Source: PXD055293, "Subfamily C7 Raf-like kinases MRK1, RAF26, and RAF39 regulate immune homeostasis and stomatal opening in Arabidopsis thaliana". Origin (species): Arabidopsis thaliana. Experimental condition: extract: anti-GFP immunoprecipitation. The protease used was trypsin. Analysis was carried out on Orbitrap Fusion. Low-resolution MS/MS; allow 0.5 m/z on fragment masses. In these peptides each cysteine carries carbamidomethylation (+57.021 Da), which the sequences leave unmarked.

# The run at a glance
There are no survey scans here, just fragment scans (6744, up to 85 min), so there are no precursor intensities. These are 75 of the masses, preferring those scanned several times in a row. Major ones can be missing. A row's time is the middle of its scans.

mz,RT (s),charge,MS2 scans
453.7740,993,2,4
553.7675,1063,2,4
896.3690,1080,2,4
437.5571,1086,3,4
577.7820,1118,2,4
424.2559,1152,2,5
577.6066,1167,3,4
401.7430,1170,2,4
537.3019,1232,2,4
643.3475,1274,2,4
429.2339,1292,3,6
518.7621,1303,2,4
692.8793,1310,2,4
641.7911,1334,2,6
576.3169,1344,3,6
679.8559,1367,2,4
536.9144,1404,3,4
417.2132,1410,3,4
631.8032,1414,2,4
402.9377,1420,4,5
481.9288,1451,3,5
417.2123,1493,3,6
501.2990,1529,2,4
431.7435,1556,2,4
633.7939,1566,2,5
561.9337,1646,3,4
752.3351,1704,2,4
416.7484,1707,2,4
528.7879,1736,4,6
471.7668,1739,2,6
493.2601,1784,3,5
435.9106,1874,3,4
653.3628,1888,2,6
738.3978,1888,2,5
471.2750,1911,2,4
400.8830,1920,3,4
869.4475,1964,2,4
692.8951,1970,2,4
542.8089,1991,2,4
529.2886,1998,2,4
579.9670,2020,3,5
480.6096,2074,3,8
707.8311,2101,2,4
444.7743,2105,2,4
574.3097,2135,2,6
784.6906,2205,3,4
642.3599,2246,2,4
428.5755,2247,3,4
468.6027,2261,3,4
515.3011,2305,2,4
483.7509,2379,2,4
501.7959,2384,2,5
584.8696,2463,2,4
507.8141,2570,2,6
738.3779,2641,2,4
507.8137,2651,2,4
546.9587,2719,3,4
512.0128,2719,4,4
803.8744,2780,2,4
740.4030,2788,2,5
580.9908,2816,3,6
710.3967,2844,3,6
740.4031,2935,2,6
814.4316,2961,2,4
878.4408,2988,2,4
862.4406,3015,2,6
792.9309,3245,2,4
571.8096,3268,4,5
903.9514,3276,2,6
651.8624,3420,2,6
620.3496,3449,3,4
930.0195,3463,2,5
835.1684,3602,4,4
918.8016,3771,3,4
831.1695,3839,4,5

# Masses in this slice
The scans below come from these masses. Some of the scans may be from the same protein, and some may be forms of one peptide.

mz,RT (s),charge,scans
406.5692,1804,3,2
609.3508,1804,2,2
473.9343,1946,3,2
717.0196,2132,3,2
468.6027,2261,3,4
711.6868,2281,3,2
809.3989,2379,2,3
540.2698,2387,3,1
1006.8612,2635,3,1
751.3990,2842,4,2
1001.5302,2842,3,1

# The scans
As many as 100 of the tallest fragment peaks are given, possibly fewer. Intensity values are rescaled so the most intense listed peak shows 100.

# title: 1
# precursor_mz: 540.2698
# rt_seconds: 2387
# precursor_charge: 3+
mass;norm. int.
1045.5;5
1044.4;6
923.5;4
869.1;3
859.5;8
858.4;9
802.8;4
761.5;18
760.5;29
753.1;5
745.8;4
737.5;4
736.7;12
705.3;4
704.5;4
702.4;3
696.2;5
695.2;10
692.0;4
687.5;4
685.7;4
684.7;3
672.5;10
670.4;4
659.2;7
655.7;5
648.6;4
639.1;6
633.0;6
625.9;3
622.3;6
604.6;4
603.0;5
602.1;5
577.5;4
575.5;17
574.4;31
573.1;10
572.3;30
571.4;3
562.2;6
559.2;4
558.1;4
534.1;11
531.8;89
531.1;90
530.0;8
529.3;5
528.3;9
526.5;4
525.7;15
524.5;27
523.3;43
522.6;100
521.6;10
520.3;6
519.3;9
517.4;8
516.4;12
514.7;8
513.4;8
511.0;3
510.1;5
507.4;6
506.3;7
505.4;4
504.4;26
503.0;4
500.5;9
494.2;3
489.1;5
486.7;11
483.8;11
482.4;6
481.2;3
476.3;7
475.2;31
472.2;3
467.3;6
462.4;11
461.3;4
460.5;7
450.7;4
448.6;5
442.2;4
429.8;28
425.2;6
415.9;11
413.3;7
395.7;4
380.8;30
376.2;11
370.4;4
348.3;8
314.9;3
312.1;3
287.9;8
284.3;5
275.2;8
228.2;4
Explained peaks: 275.2 (y3), 376.2 (y4), 475.2 (y5), 574.4 (y6), 760.5 (y7), 380.8 (y7²⁺), 923.5 (y8), 462.4 (y8²⁺), 695.2 (b7), 858.4 (b8), 429.8 (b8²⁺), 1044.4 (b9), 522.6 (b9²⁺), 572.3 (b10²⁺), 672.5 (b12²⁺), 736.7 (b14²⁺), 534.1 (p-H2O³⁺), 476.3 (y5 iso1), 696.2 (b7 iso1), 761.5 (y7 iso1), 1045.5 (b9 iso1)
Candidate: GPEEQPGYWVVTGAK isolated at M+1 [secure]
Source protein: MACPF domain-containing protein NSL1 (NSL1, Q9SGN6)

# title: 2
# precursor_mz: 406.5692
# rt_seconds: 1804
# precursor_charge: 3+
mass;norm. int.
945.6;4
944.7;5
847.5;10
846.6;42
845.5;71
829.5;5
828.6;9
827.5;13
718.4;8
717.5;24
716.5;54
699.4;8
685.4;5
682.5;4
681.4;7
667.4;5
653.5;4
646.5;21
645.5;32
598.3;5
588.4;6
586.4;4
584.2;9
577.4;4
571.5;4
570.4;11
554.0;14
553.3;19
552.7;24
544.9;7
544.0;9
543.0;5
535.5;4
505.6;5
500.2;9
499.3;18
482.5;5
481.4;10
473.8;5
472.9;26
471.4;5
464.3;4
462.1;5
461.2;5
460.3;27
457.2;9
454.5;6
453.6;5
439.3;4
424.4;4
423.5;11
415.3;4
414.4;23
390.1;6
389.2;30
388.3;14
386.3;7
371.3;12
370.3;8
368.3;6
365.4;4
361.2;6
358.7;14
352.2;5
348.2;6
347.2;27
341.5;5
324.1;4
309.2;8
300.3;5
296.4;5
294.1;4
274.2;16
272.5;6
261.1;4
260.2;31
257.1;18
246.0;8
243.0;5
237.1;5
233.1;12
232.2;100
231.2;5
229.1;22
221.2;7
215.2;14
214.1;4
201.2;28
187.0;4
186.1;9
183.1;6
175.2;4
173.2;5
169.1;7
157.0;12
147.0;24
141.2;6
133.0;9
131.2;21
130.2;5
Explained peaks: 147.0 (y1), 260.2 (y2), 347.2 (y3), 460.3 (y4), 588.4 (y5), 645.5 (y6), 716.5 (y7), 358.7 (y7²⁺), 845.5 (y8), 423.5 (y8²⁺), 944.7 (y9), 472.9 (y9²⁺), 552.7 (y10²⁺), 274.2 (b2), 570.4 (y5-H2O), 827.5 (y8-H2O), 461.2 (y4 iso1), 571.5 (y5-H2O iso1), 717.5 (y7 iso1), 828.6 (y8-H2O iso1), 846.6 (y8 iso1)
Candidate: LCVEAGKISIK [secure]
Source protein: MACPF domain-containing protein NSL1 (NSL1, Q9SGN6)

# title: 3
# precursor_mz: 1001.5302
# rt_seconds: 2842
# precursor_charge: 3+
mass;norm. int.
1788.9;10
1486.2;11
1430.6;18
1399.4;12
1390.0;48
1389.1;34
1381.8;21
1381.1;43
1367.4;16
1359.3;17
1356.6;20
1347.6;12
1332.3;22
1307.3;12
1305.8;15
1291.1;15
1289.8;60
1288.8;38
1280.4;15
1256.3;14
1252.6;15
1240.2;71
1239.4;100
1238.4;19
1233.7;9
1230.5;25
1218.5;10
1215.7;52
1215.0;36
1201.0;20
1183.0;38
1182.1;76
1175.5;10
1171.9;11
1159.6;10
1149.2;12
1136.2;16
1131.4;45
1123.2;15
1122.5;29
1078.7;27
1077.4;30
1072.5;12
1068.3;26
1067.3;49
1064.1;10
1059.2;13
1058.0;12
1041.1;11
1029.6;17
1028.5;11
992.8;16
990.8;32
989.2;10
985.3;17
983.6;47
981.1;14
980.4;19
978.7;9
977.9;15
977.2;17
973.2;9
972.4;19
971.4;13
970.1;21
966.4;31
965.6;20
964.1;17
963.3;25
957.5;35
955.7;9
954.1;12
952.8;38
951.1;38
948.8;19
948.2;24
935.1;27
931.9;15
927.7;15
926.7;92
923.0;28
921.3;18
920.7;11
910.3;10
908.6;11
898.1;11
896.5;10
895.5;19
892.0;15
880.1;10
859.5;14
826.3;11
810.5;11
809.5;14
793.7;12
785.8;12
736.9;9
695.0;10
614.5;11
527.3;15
Explained peaks: 980.4 (y9), 1077.4 (y10), 809.5 (y15²⁺), 1067.3 (y19²⁺), 1131.4 (y20²⁺), 1182.1 (y21²⁺), 1239.4 (y22²⁺), 1288.8 (y23²⁺), 1389.1 (y25²⁺), 1215.0 (b21²⁺), 952.8 (y17²⁺ or b26³⁺)
Candidate: LLSLVDTKEVMRGPEEQPGYWVVTGAK [secure]
Source protein: MACPF domain-containing protein NSL1 (NSL1, Q9SGN6)

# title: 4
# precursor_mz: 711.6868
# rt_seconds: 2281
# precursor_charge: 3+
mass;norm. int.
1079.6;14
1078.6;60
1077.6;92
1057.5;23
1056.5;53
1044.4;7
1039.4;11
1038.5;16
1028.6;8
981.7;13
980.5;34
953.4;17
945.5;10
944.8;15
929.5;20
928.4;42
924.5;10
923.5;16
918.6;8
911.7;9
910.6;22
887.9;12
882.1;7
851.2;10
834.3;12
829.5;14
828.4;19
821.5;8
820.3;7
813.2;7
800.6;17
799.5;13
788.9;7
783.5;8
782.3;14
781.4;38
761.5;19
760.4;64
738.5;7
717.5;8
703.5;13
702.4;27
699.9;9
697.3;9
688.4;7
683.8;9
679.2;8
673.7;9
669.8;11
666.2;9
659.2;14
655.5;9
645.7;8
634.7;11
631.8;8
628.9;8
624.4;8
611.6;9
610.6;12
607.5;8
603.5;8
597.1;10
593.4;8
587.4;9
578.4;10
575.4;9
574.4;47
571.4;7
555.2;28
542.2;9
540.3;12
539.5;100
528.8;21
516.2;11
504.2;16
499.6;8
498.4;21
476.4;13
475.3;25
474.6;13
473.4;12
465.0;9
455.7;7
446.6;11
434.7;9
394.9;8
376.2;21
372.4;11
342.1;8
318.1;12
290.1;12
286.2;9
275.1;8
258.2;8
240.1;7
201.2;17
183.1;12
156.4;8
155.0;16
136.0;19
Explained peaks: 275.1 (y3), 376.2 (y4), 475.3 (y5), 574.4 (y6), 760.4 (y7), 923.5 (y8), 980.5 (y9), 1077.6 (y10), 539.5 (y10²⁺), 603.5 (y11²⁺), 516.2 (b4), 928.4 (b8), 1056.5 (b9), 528.8 (b9²⁺), 342.1 (b3-H2O), 555.2 (b5-H2O), 201.2 (a2 or y2-NH3), 781.4 (y14²⁺ or b7-H2O), 136.0 (Y immonium), 575.4 (y6 iso1), 761.5 (y7 iso1), 924.5 (y8 iso1), 929.5 (b8 iso1), 981.7 (y9 iso1), 1057.5 (b9 iso1), 1078.6 (y10 iso1)
Candidate: EVMRGPEEQPGYWVVTGAK [secure]
Source protein: MACPF domain-containing protein NSL1 (NSL1, Q9SGN6)

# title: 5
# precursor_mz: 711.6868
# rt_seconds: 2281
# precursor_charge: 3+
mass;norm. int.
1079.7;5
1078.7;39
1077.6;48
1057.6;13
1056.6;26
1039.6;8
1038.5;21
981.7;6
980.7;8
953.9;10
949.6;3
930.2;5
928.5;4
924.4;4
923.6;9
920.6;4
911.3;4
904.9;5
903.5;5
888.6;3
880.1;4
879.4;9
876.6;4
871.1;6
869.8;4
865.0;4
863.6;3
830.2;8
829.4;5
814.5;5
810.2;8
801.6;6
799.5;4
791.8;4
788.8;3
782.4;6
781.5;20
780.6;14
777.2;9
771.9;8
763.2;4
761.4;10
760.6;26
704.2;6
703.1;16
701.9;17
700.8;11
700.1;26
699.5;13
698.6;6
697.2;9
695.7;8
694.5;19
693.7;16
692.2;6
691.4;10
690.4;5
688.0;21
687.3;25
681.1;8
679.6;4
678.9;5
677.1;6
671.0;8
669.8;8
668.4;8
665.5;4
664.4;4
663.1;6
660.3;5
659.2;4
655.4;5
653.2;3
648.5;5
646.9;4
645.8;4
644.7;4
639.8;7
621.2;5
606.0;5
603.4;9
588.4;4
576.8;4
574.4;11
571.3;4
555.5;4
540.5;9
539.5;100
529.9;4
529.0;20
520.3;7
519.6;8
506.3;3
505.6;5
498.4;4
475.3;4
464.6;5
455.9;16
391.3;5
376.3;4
Same precursor as scan 4 and at about the same time. Shared peaks include scan 4's y5, y6, y7, y8, y9, y10, y10²⁺ and y11²⁺.
Explained peaks: 376.3 (y4), 475.3 (y5), 574.4 (y6), 760.6 (y7), 923.6 (y8), 980.7 (y9), 1077.6 (y10), 539.5 (y10²⁺), 603.4 (y11²⁺), 799.5 (b7), 928.5 (b8), 1056.6 (b9), 529.0 (b9²⁺), 687.3 (b12²⁺), 780.6 (b13²⁺), 761.4 (y7 iso1), 924.4 (y8 iso1), 981.7 (y9 iso1), 1057.6 (b9 iso1), 1078.7 (y10 iso1)
Candidate: EVMRGPEEQPGYWVVTGAK [secure]
Source protein: MACPF domain-containing protein NSL1 (NSL1, Q9SGN6)

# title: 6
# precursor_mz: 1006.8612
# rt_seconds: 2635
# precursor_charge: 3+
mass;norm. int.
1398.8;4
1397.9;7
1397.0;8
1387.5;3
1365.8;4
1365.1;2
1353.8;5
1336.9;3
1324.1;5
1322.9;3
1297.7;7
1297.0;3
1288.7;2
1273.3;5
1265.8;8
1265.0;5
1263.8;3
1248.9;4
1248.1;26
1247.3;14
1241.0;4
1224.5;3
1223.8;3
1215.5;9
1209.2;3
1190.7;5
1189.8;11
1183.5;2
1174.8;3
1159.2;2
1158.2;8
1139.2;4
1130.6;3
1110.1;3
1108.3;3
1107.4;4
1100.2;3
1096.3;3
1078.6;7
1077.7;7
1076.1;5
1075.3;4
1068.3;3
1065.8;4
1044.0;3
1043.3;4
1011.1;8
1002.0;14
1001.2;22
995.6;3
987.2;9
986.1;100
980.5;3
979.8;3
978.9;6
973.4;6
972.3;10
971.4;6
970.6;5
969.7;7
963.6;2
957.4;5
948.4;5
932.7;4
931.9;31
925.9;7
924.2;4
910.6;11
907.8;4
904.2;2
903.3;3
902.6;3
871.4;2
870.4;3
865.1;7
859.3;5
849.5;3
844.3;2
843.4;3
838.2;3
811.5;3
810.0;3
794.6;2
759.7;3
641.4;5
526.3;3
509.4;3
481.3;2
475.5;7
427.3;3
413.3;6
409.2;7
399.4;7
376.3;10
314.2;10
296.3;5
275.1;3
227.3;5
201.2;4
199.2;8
Against scan 3, this peptide measures about 15.99 Da heavier. Recurring here: scan 3's y9 and y10. Moved by the same mass, divided by the ion's charge: that scan's y21²⁺ to 1189.8, y22²⁺ to 1247.3.
Explained peaks: 275.1 (y3), 376.3 (y4), 475.5 (y5), 980.5 (y9), 1077.7 (y10), 1189.8 (y21²⁺), 1247.3 (y22²⁺), 931.9 (y25³⁺), 227.3 (b2), 314.2 (b3), 526.3 (b5), 641.4 (b6), 296.3 (b3-H2O), 1001.2 (p-H2O³⁺)
Candidate: LLSLVDTKEVM(ox)RGPEEQPGYWVVTGAK [secure]
Source protein: MACPF domain-containing protein NSL1 (NSL1, Q9SGN6)

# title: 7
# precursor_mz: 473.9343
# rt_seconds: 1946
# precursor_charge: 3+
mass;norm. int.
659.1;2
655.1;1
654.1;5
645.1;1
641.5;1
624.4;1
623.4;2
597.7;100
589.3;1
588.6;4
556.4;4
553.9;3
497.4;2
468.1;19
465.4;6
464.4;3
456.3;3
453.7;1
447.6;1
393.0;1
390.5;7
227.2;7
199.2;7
Compared with scan 3, this peptide measures about 1582.79 Da lighter. Shifted by that mass, divided by the ion's charge: that scan's y21²⁺ to 390.5 (y6²⁺ here), y23²⁺ to 497.4 (y8²⁺ here), y25²⁺ to 597.7 (y10²⁺ here).
Explained peaks: 390.5 (y6²⁺), 497.4 (y8²⁺), 553.9 (y9²⁺), 597.7 (y10²⁺), 654.1 (y11²⁺), 227.2 (b2), 199.2 (a2), 468.1 (p-H2O³⁺)
Candidate: LLSLVDTKEVM(ox)R [secure]
Source protein: MACPF domain-containing protein NSL1 (NSL1, Q9SGN6)

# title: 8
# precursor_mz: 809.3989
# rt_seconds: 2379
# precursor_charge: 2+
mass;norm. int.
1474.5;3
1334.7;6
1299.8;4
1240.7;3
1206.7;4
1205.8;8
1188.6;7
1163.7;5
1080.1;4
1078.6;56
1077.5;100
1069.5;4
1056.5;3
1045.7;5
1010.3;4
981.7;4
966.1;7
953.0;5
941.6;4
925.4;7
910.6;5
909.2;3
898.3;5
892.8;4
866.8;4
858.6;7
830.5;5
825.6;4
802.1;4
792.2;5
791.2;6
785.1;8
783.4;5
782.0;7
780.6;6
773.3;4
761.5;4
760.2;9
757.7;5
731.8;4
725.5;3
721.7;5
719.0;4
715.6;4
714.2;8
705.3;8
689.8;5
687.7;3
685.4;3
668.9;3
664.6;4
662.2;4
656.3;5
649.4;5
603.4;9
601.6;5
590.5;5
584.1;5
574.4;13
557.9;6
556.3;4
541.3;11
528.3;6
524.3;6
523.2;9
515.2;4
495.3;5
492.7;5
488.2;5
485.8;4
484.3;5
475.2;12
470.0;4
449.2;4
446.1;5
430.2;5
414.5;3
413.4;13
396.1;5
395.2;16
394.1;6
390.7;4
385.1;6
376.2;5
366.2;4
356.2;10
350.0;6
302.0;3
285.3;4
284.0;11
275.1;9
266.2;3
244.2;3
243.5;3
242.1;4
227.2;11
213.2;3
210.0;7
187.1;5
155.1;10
Against scan 4, the neutral mass is about 515.26 Da lighter. Recurring here: that scan's y3, y4, y5, y6, y7, y10 and y11²⁺. Shifted by that mass: scan 4's b8 to 413.4 (b4 here), b9 to 541.3 (b5 here).
Explained peaks: 275.1 (y3), 376.2 (y4), 475.2 (y5), 574.4 (y6), 760.2 (y7), 1077.5 (y10), 603.4 (y11²⁺), 1334.7 (y12), 155.1 (b2), 284.0 (b3), 413.4 (b4), 541.3 (b5), 556.3 (y6-H2O), 1188.6 (y11-NH3), 266.2 (b3-H2O), 395.2 (b4-H2O), 523.2 (b5-H2O), 396.1 (b4-H2O iso1), 414.5 (b4 iso1), 1078.6 (y10 iso1)
Candidate: GPEEQPGYWVVTGAK [secure]
Source protein: MACPF domain-containing protein NSL1 (NSL1, Q9SGN6)

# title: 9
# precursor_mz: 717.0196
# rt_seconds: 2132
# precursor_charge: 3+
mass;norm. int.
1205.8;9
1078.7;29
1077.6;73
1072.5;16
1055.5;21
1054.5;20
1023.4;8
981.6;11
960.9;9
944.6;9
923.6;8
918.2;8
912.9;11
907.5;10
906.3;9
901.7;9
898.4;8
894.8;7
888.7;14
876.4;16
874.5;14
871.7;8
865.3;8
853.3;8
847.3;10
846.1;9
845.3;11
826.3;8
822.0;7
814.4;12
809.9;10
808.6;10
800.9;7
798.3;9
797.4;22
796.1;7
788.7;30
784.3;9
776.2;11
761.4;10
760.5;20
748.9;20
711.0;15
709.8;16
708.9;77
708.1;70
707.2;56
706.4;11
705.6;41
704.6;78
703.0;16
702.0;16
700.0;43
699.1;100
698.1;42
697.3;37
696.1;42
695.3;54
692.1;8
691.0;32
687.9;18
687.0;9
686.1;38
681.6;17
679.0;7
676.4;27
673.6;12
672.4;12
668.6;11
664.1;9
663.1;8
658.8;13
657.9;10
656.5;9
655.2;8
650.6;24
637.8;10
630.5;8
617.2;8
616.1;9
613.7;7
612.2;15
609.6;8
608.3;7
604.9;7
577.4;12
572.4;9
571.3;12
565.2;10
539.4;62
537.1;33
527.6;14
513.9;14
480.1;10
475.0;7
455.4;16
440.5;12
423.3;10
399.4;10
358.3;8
Against scan 4, this peptide measures about 16.00 Da heavier. The peaks in common include scan 4's y7, y8, y10 and y10²⁺. Moved by the same mass, divided by the ion's charge: that scan's b9 to 1072.5, b9²⁺ to 537.1.
Explained peaks: 760.5 (y7), 923.6 (y8), 1077.6 (y10), 539.4 (y10²⁺), 1205.8 (y11), 1072.5 (b9), 537.1 (b9²⁺), 613.7 (b11²⁺), 695.3 (b12²⁺), 788.7 (b13²⁺), 797.4 (b7-H2O), 604.9 (b11-H2O²⁺), 761.4 (y7 iso1), 798.3 (b7-H2O iso1), 1078.7 (y10 iso1)
Candidate: EVM(ox)RGPEEQPGYWVVTGAK [secure]
Source protein: MACPF domain-containing protein NSL1 (NSL1, Q9SGN6)

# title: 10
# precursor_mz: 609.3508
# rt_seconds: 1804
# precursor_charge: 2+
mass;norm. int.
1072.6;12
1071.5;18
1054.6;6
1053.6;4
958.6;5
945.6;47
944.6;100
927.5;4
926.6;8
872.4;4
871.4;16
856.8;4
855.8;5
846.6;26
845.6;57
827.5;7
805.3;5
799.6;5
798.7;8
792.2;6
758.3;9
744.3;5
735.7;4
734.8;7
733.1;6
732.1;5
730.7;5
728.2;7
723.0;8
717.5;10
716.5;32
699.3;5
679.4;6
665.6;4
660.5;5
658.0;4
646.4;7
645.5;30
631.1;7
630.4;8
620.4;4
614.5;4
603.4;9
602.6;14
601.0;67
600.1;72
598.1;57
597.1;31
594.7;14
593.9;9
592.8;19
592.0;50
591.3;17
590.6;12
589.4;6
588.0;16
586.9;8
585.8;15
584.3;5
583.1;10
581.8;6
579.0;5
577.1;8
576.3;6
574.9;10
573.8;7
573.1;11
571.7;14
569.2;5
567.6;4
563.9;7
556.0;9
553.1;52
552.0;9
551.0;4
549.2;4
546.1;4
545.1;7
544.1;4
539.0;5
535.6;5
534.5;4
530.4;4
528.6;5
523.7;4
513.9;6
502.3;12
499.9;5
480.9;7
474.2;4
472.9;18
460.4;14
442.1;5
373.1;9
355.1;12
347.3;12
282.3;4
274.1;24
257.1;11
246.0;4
Same neutral mass as scan 2, in a different charge state and at about the same time. Shared peaks include that scan's y3, y4, y6, y7, y8, y9, y9²⁺ and y10²⁺.
Explained peaks: 347.3 (y3), 460.4 (y4), 645.5 (y6), 716.5 (y7), 845.6 (y8), 944.6 (y9), 472.9 (y9²⁺), 553.1 (y10²⁺), 274.1 (b2), 373.1 (b3), 502.3 (b4), 630.4 (b6), 758.3 (b7), 871.4 (b8), 958.6 (b9), 1071.5 (b10), 827.5 (y8-H2O), 926.6 (y9-H2O), 355.1 (b3-H2O), 1053.6 (b10-H2O), 1054.6 (b10-NH3), 474.2 (a4), 600.1 (p-H2O²⁺), 646.4 (y6 iso1), 717.5 (y7 iso1), 846.6 (y8 iso1), 872.4 (b8 iso1), 945.6 (y9 iso1), 1072.6 (b10 iso1)
Candidate: LCVEAGKISIK [secure]
Source protein: MACPF domain-containing protein NSL1 (NSL1, Q9SGN6)

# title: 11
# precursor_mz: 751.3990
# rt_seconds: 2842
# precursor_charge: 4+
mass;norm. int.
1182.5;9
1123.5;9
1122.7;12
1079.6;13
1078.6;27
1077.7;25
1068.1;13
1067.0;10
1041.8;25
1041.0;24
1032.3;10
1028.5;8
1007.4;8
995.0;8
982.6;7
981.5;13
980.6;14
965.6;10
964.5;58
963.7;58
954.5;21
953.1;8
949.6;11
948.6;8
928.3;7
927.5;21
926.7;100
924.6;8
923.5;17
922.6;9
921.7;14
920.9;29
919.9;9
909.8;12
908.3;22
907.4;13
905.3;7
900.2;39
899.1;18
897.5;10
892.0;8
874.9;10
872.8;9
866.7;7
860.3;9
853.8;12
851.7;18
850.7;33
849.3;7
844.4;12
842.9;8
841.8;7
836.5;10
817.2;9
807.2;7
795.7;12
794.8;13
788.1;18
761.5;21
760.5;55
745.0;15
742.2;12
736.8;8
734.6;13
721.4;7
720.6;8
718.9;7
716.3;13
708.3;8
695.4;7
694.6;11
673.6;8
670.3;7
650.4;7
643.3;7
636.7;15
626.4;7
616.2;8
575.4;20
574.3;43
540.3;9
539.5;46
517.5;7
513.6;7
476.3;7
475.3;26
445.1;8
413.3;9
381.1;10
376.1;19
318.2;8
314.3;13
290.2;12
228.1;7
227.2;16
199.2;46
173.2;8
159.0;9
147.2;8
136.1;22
The same neutral mass as scan 3, in a different charge state and at about the same time. Shared peaks include scan 3's y9, y10 and y19²⁺.
Explained peaks: 147.2 (y1), 376.1 (y4), 475.3 (y5), 574.3 (y6), 760.5 (y7), 923.5 (y8), 980.6 (y9), 1077.7 (y10), 539.5 (y10²⁺), 1067.0 (y19²⁺), 227.2 (b2), 314.3 (b3), 963.7 (b17²⁺), 199.2 (a2), 136.1 (Y immonium), 159.0 (W immonium), 476.3 (y5 iso1), 575.4 (y6 iso1), 761.5 (y7 iso1), 924.6 (y8 iso1)
Candidate: LLSLVDTKEVMRGPEEQPGYWVVTGAK [secure]
Source protein: MACPF domain-containing protein NSL1 (NSL1, Q9SGN6)

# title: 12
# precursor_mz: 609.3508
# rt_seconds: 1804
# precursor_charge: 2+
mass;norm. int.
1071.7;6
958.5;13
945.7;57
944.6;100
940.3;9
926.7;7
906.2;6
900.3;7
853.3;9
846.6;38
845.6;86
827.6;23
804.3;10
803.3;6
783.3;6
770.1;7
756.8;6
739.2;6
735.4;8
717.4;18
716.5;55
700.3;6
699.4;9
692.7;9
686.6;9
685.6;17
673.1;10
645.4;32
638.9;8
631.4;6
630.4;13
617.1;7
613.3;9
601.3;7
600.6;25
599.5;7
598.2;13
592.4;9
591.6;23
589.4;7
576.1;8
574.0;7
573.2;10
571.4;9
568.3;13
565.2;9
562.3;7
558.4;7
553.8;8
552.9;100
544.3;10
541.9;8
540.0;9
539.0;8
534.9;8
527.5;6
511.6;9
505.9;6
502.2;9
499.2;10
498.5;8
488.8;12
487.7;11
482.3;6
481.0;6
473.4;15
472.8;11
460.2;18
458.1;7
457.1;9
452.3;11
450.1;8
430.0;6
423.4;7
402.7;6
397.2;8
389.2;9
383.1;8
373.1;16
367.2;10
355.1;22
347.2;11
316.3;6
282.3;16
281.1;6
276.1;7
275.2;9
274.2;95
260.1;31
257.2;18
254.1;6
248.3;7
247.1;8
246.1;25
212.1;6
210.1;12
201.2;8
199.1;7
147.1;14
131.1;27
The same precursor as scan 10 and at about the same time. Shared peaks include that scan's y3, y4, y6, y7, y8, y9, y9²⁺ and y10²⁺.
Explained peaks: 147.1 (y1), 260.1 (y2), 347.2 (y3), 460.2 (y4), 645.4 (y6), 716.5 (y7), 845.6 (y8), 423.4 (y8²⁺), 944.6 (y9), 472.8 (y9²⁺), 552.9 (y10²⁺), 274.2 (b2), 373.1 (b3), 502.2 (b4), 573.2 (b5), 630.4 (b6), 958.5 (b9), 1071.7 (b10), 571.4 (y5-NH3), 827.6 (y8-H2O), 926.7 (y9-H2O), 246.1 (a2), 600.6 (p-H2O²⁺), 631.4 (b6 iso1), 717.4 (y7 iso1), 846.6 (y8 iso1), 945.7 (y9 iso1)
Candidate: LCVEAGKISIK [secure]
Source protein: MACPF domain-containing protein NSL1 (NSL1, Q9SGN6)

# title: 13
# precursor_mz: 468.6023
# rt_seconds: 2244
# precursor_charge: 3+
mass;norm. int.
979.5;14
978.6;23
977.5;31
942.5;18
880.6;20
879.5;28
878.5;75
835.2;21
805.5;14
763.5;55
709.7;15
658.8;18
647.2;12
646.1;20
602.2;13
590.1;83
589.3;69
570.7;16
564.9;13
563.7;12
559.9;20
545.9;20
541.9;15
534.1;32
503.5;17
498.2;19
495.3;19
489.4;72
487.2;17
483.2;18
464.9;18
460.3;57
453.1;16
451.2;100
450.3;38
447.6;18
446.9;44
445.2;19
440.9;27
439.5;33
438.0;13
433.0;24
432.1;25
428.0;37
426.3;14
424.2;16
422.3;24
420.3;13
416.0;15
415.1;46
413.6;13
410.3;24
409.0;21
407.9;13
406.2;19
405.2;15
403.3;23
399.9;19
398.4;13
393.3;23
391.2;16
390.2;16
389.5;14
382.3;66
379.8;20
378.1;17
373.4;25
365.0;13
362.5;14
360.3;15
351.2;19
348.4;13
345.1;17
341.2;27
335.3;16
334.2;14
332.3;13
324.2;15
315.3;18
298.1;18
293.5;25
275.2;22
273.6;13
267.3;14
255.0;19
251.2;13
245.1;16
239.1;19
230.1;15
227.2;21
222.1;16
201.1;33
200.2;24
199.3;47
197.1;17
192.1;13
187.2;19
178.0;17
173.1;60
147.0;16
Against scan 7, the neutral mass is about 16.00 Da lighter. Shared peaks include scan 7's b2. Moved by the same mass, divided by the ion's charge: that scan's y6²⁺ to 382.3, y8²⁺ to 489.4, y9²⁺ to 545.9, y10²⁺ to 589.3, y11²⁺ to 646.1.
Explained peaks: 405.2 (y3), 534.1 (y4), 763.5 (y6), 382.3 (y6²⁺), 878.5 (y7), 439.5 (y7²⁺), 977.5 (y8), 489.4 (y8²⁺), 545.9 (y9²⁺), 589.3 (y10²⁺), 646.1 (y11²⁺), 227.2 (b2), 199.3 (a2), 879.5 (y7 iso1), 978.6 (y8 iso1)
Candidate: LLSLVDTKEVMR [secure]
Source protein: MACPF domain-containing protein NSL1 (NSL1, Q9SGN6)

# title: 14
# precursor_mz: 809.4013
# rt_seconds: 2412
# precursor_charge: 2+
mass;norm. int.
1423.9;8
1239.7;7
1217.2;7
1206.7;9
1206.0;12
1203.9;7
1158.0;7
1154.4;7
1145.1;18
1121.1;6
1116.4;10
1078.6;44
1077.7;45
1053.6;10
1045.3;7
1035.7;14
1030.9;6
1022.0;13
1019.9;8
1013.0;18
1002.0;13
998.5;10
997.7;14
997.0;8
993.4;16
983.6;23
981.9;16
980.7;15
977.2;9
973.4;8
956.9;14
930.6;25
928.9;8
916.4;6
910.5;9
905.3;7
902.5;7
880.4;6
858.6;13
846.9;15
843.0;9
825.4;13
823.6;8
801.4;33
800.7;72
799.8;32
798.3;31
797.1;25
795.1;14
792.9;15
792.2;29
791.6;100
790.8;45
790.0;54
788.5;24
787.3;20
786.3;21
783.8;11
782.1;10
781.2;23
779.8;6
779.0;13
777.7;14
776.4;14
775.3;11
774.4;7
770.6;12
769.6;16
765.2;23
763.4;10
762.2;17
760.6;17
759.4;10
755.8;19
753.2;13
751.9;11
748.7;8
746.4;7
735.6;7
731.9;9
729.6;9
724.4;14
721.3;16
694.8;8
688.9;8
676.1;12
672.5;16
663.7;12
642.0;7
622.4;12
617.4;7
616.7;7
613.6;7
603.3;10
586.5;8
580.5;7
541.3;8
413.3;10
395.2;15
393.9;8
Same precursor as scan 8. Recurring here: that scan's b4, b5, y7, y10 and y11²⁺.
Explained peaks: 760.6 (y7), 980.7 (y9), 1077.7 (y10), 603.3 (y11²⁺), 781.2 (y14²⁺), 413.3 (b4), 541.3 (b5), 395.2 (b4-H2O), 800.7 (p-H2O²⁺)
Candidate: GPEEQPGYWVVTGAK [probable]
Source protein: MACPF domain-containing protein NSL1 (NSL1, Q9SGN6)

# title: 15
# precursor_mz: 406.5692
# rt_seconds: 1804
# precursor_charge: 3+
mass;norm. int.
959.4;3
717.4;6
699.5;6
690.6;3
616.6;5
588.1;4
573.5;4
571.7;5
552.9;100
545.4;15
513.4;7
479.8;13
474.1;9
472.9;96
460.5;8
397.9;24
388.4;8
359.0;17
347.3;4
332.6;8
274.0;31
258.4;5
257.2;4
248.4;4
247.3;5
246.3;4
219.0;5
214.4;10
Same precursor as scan 2 and at about the same time. Shared peaks include scan 2's b2, y3, y4, y7²⁺, y9²⁺ and y10²⁺.
Explained peaks: 347.3 (y3), 460.5 (y4), 359.0 (y7²⁺), 472.9 (y9²⁺), 552.9 (y10²⁺), 274.0 (b2), 573.5 (b5), 479.8 (b9²⁺), 699.5 (y7-NH3), 246.3 (a2)
Candidate: LCVEAGKISIK [secure]
Source protein: MACPF domain-containing protein NSL1 (NSL1, Q9SGN6)

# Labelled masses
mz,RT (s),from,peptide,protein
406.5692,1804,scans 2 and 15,LCVEAGKISIK,NSL1
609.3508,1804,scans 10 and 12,LCVEAGKISIK,NSL1
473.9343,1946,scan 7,LLSLVDTKEVM(ox)R,NSL1
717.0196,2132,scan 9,EVM(ox)RGPEEQPGYWVVTGAK,NSL1
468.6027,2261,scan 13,LLSLVDTKEVMR,NSL1
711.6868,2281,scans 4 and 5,EVMRGPEEQPGYWVVTGAK,NSL1
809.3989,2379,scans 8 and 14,GPEEQPGYWVVTGAK,NSL1
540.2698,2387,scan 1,GPEEQPGYWVVTGAK isolated at M+1,NSL1
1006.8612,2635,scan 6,LLSLVDTKEVM(ox)RGPEEQPGYWVVTGAK,NSL1
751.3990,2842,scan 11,LLSLVDTKEVMRGPEEQPGYWVVTGAK,NSL1
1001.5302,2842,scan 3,LLSLVDTKEVMRGPEEQPGYWVVTGAK,NSL1

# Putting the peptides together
- Scans 1, 2, 3, 4, 5, 6, 7, 8, 9, 10, 11, 12, 13, 14 and 15: 5 peptides of MACPF domain-containing protein NSL1 (NSL1, Q9SGN6). These scans cover residues 560-597 of its 612 residues.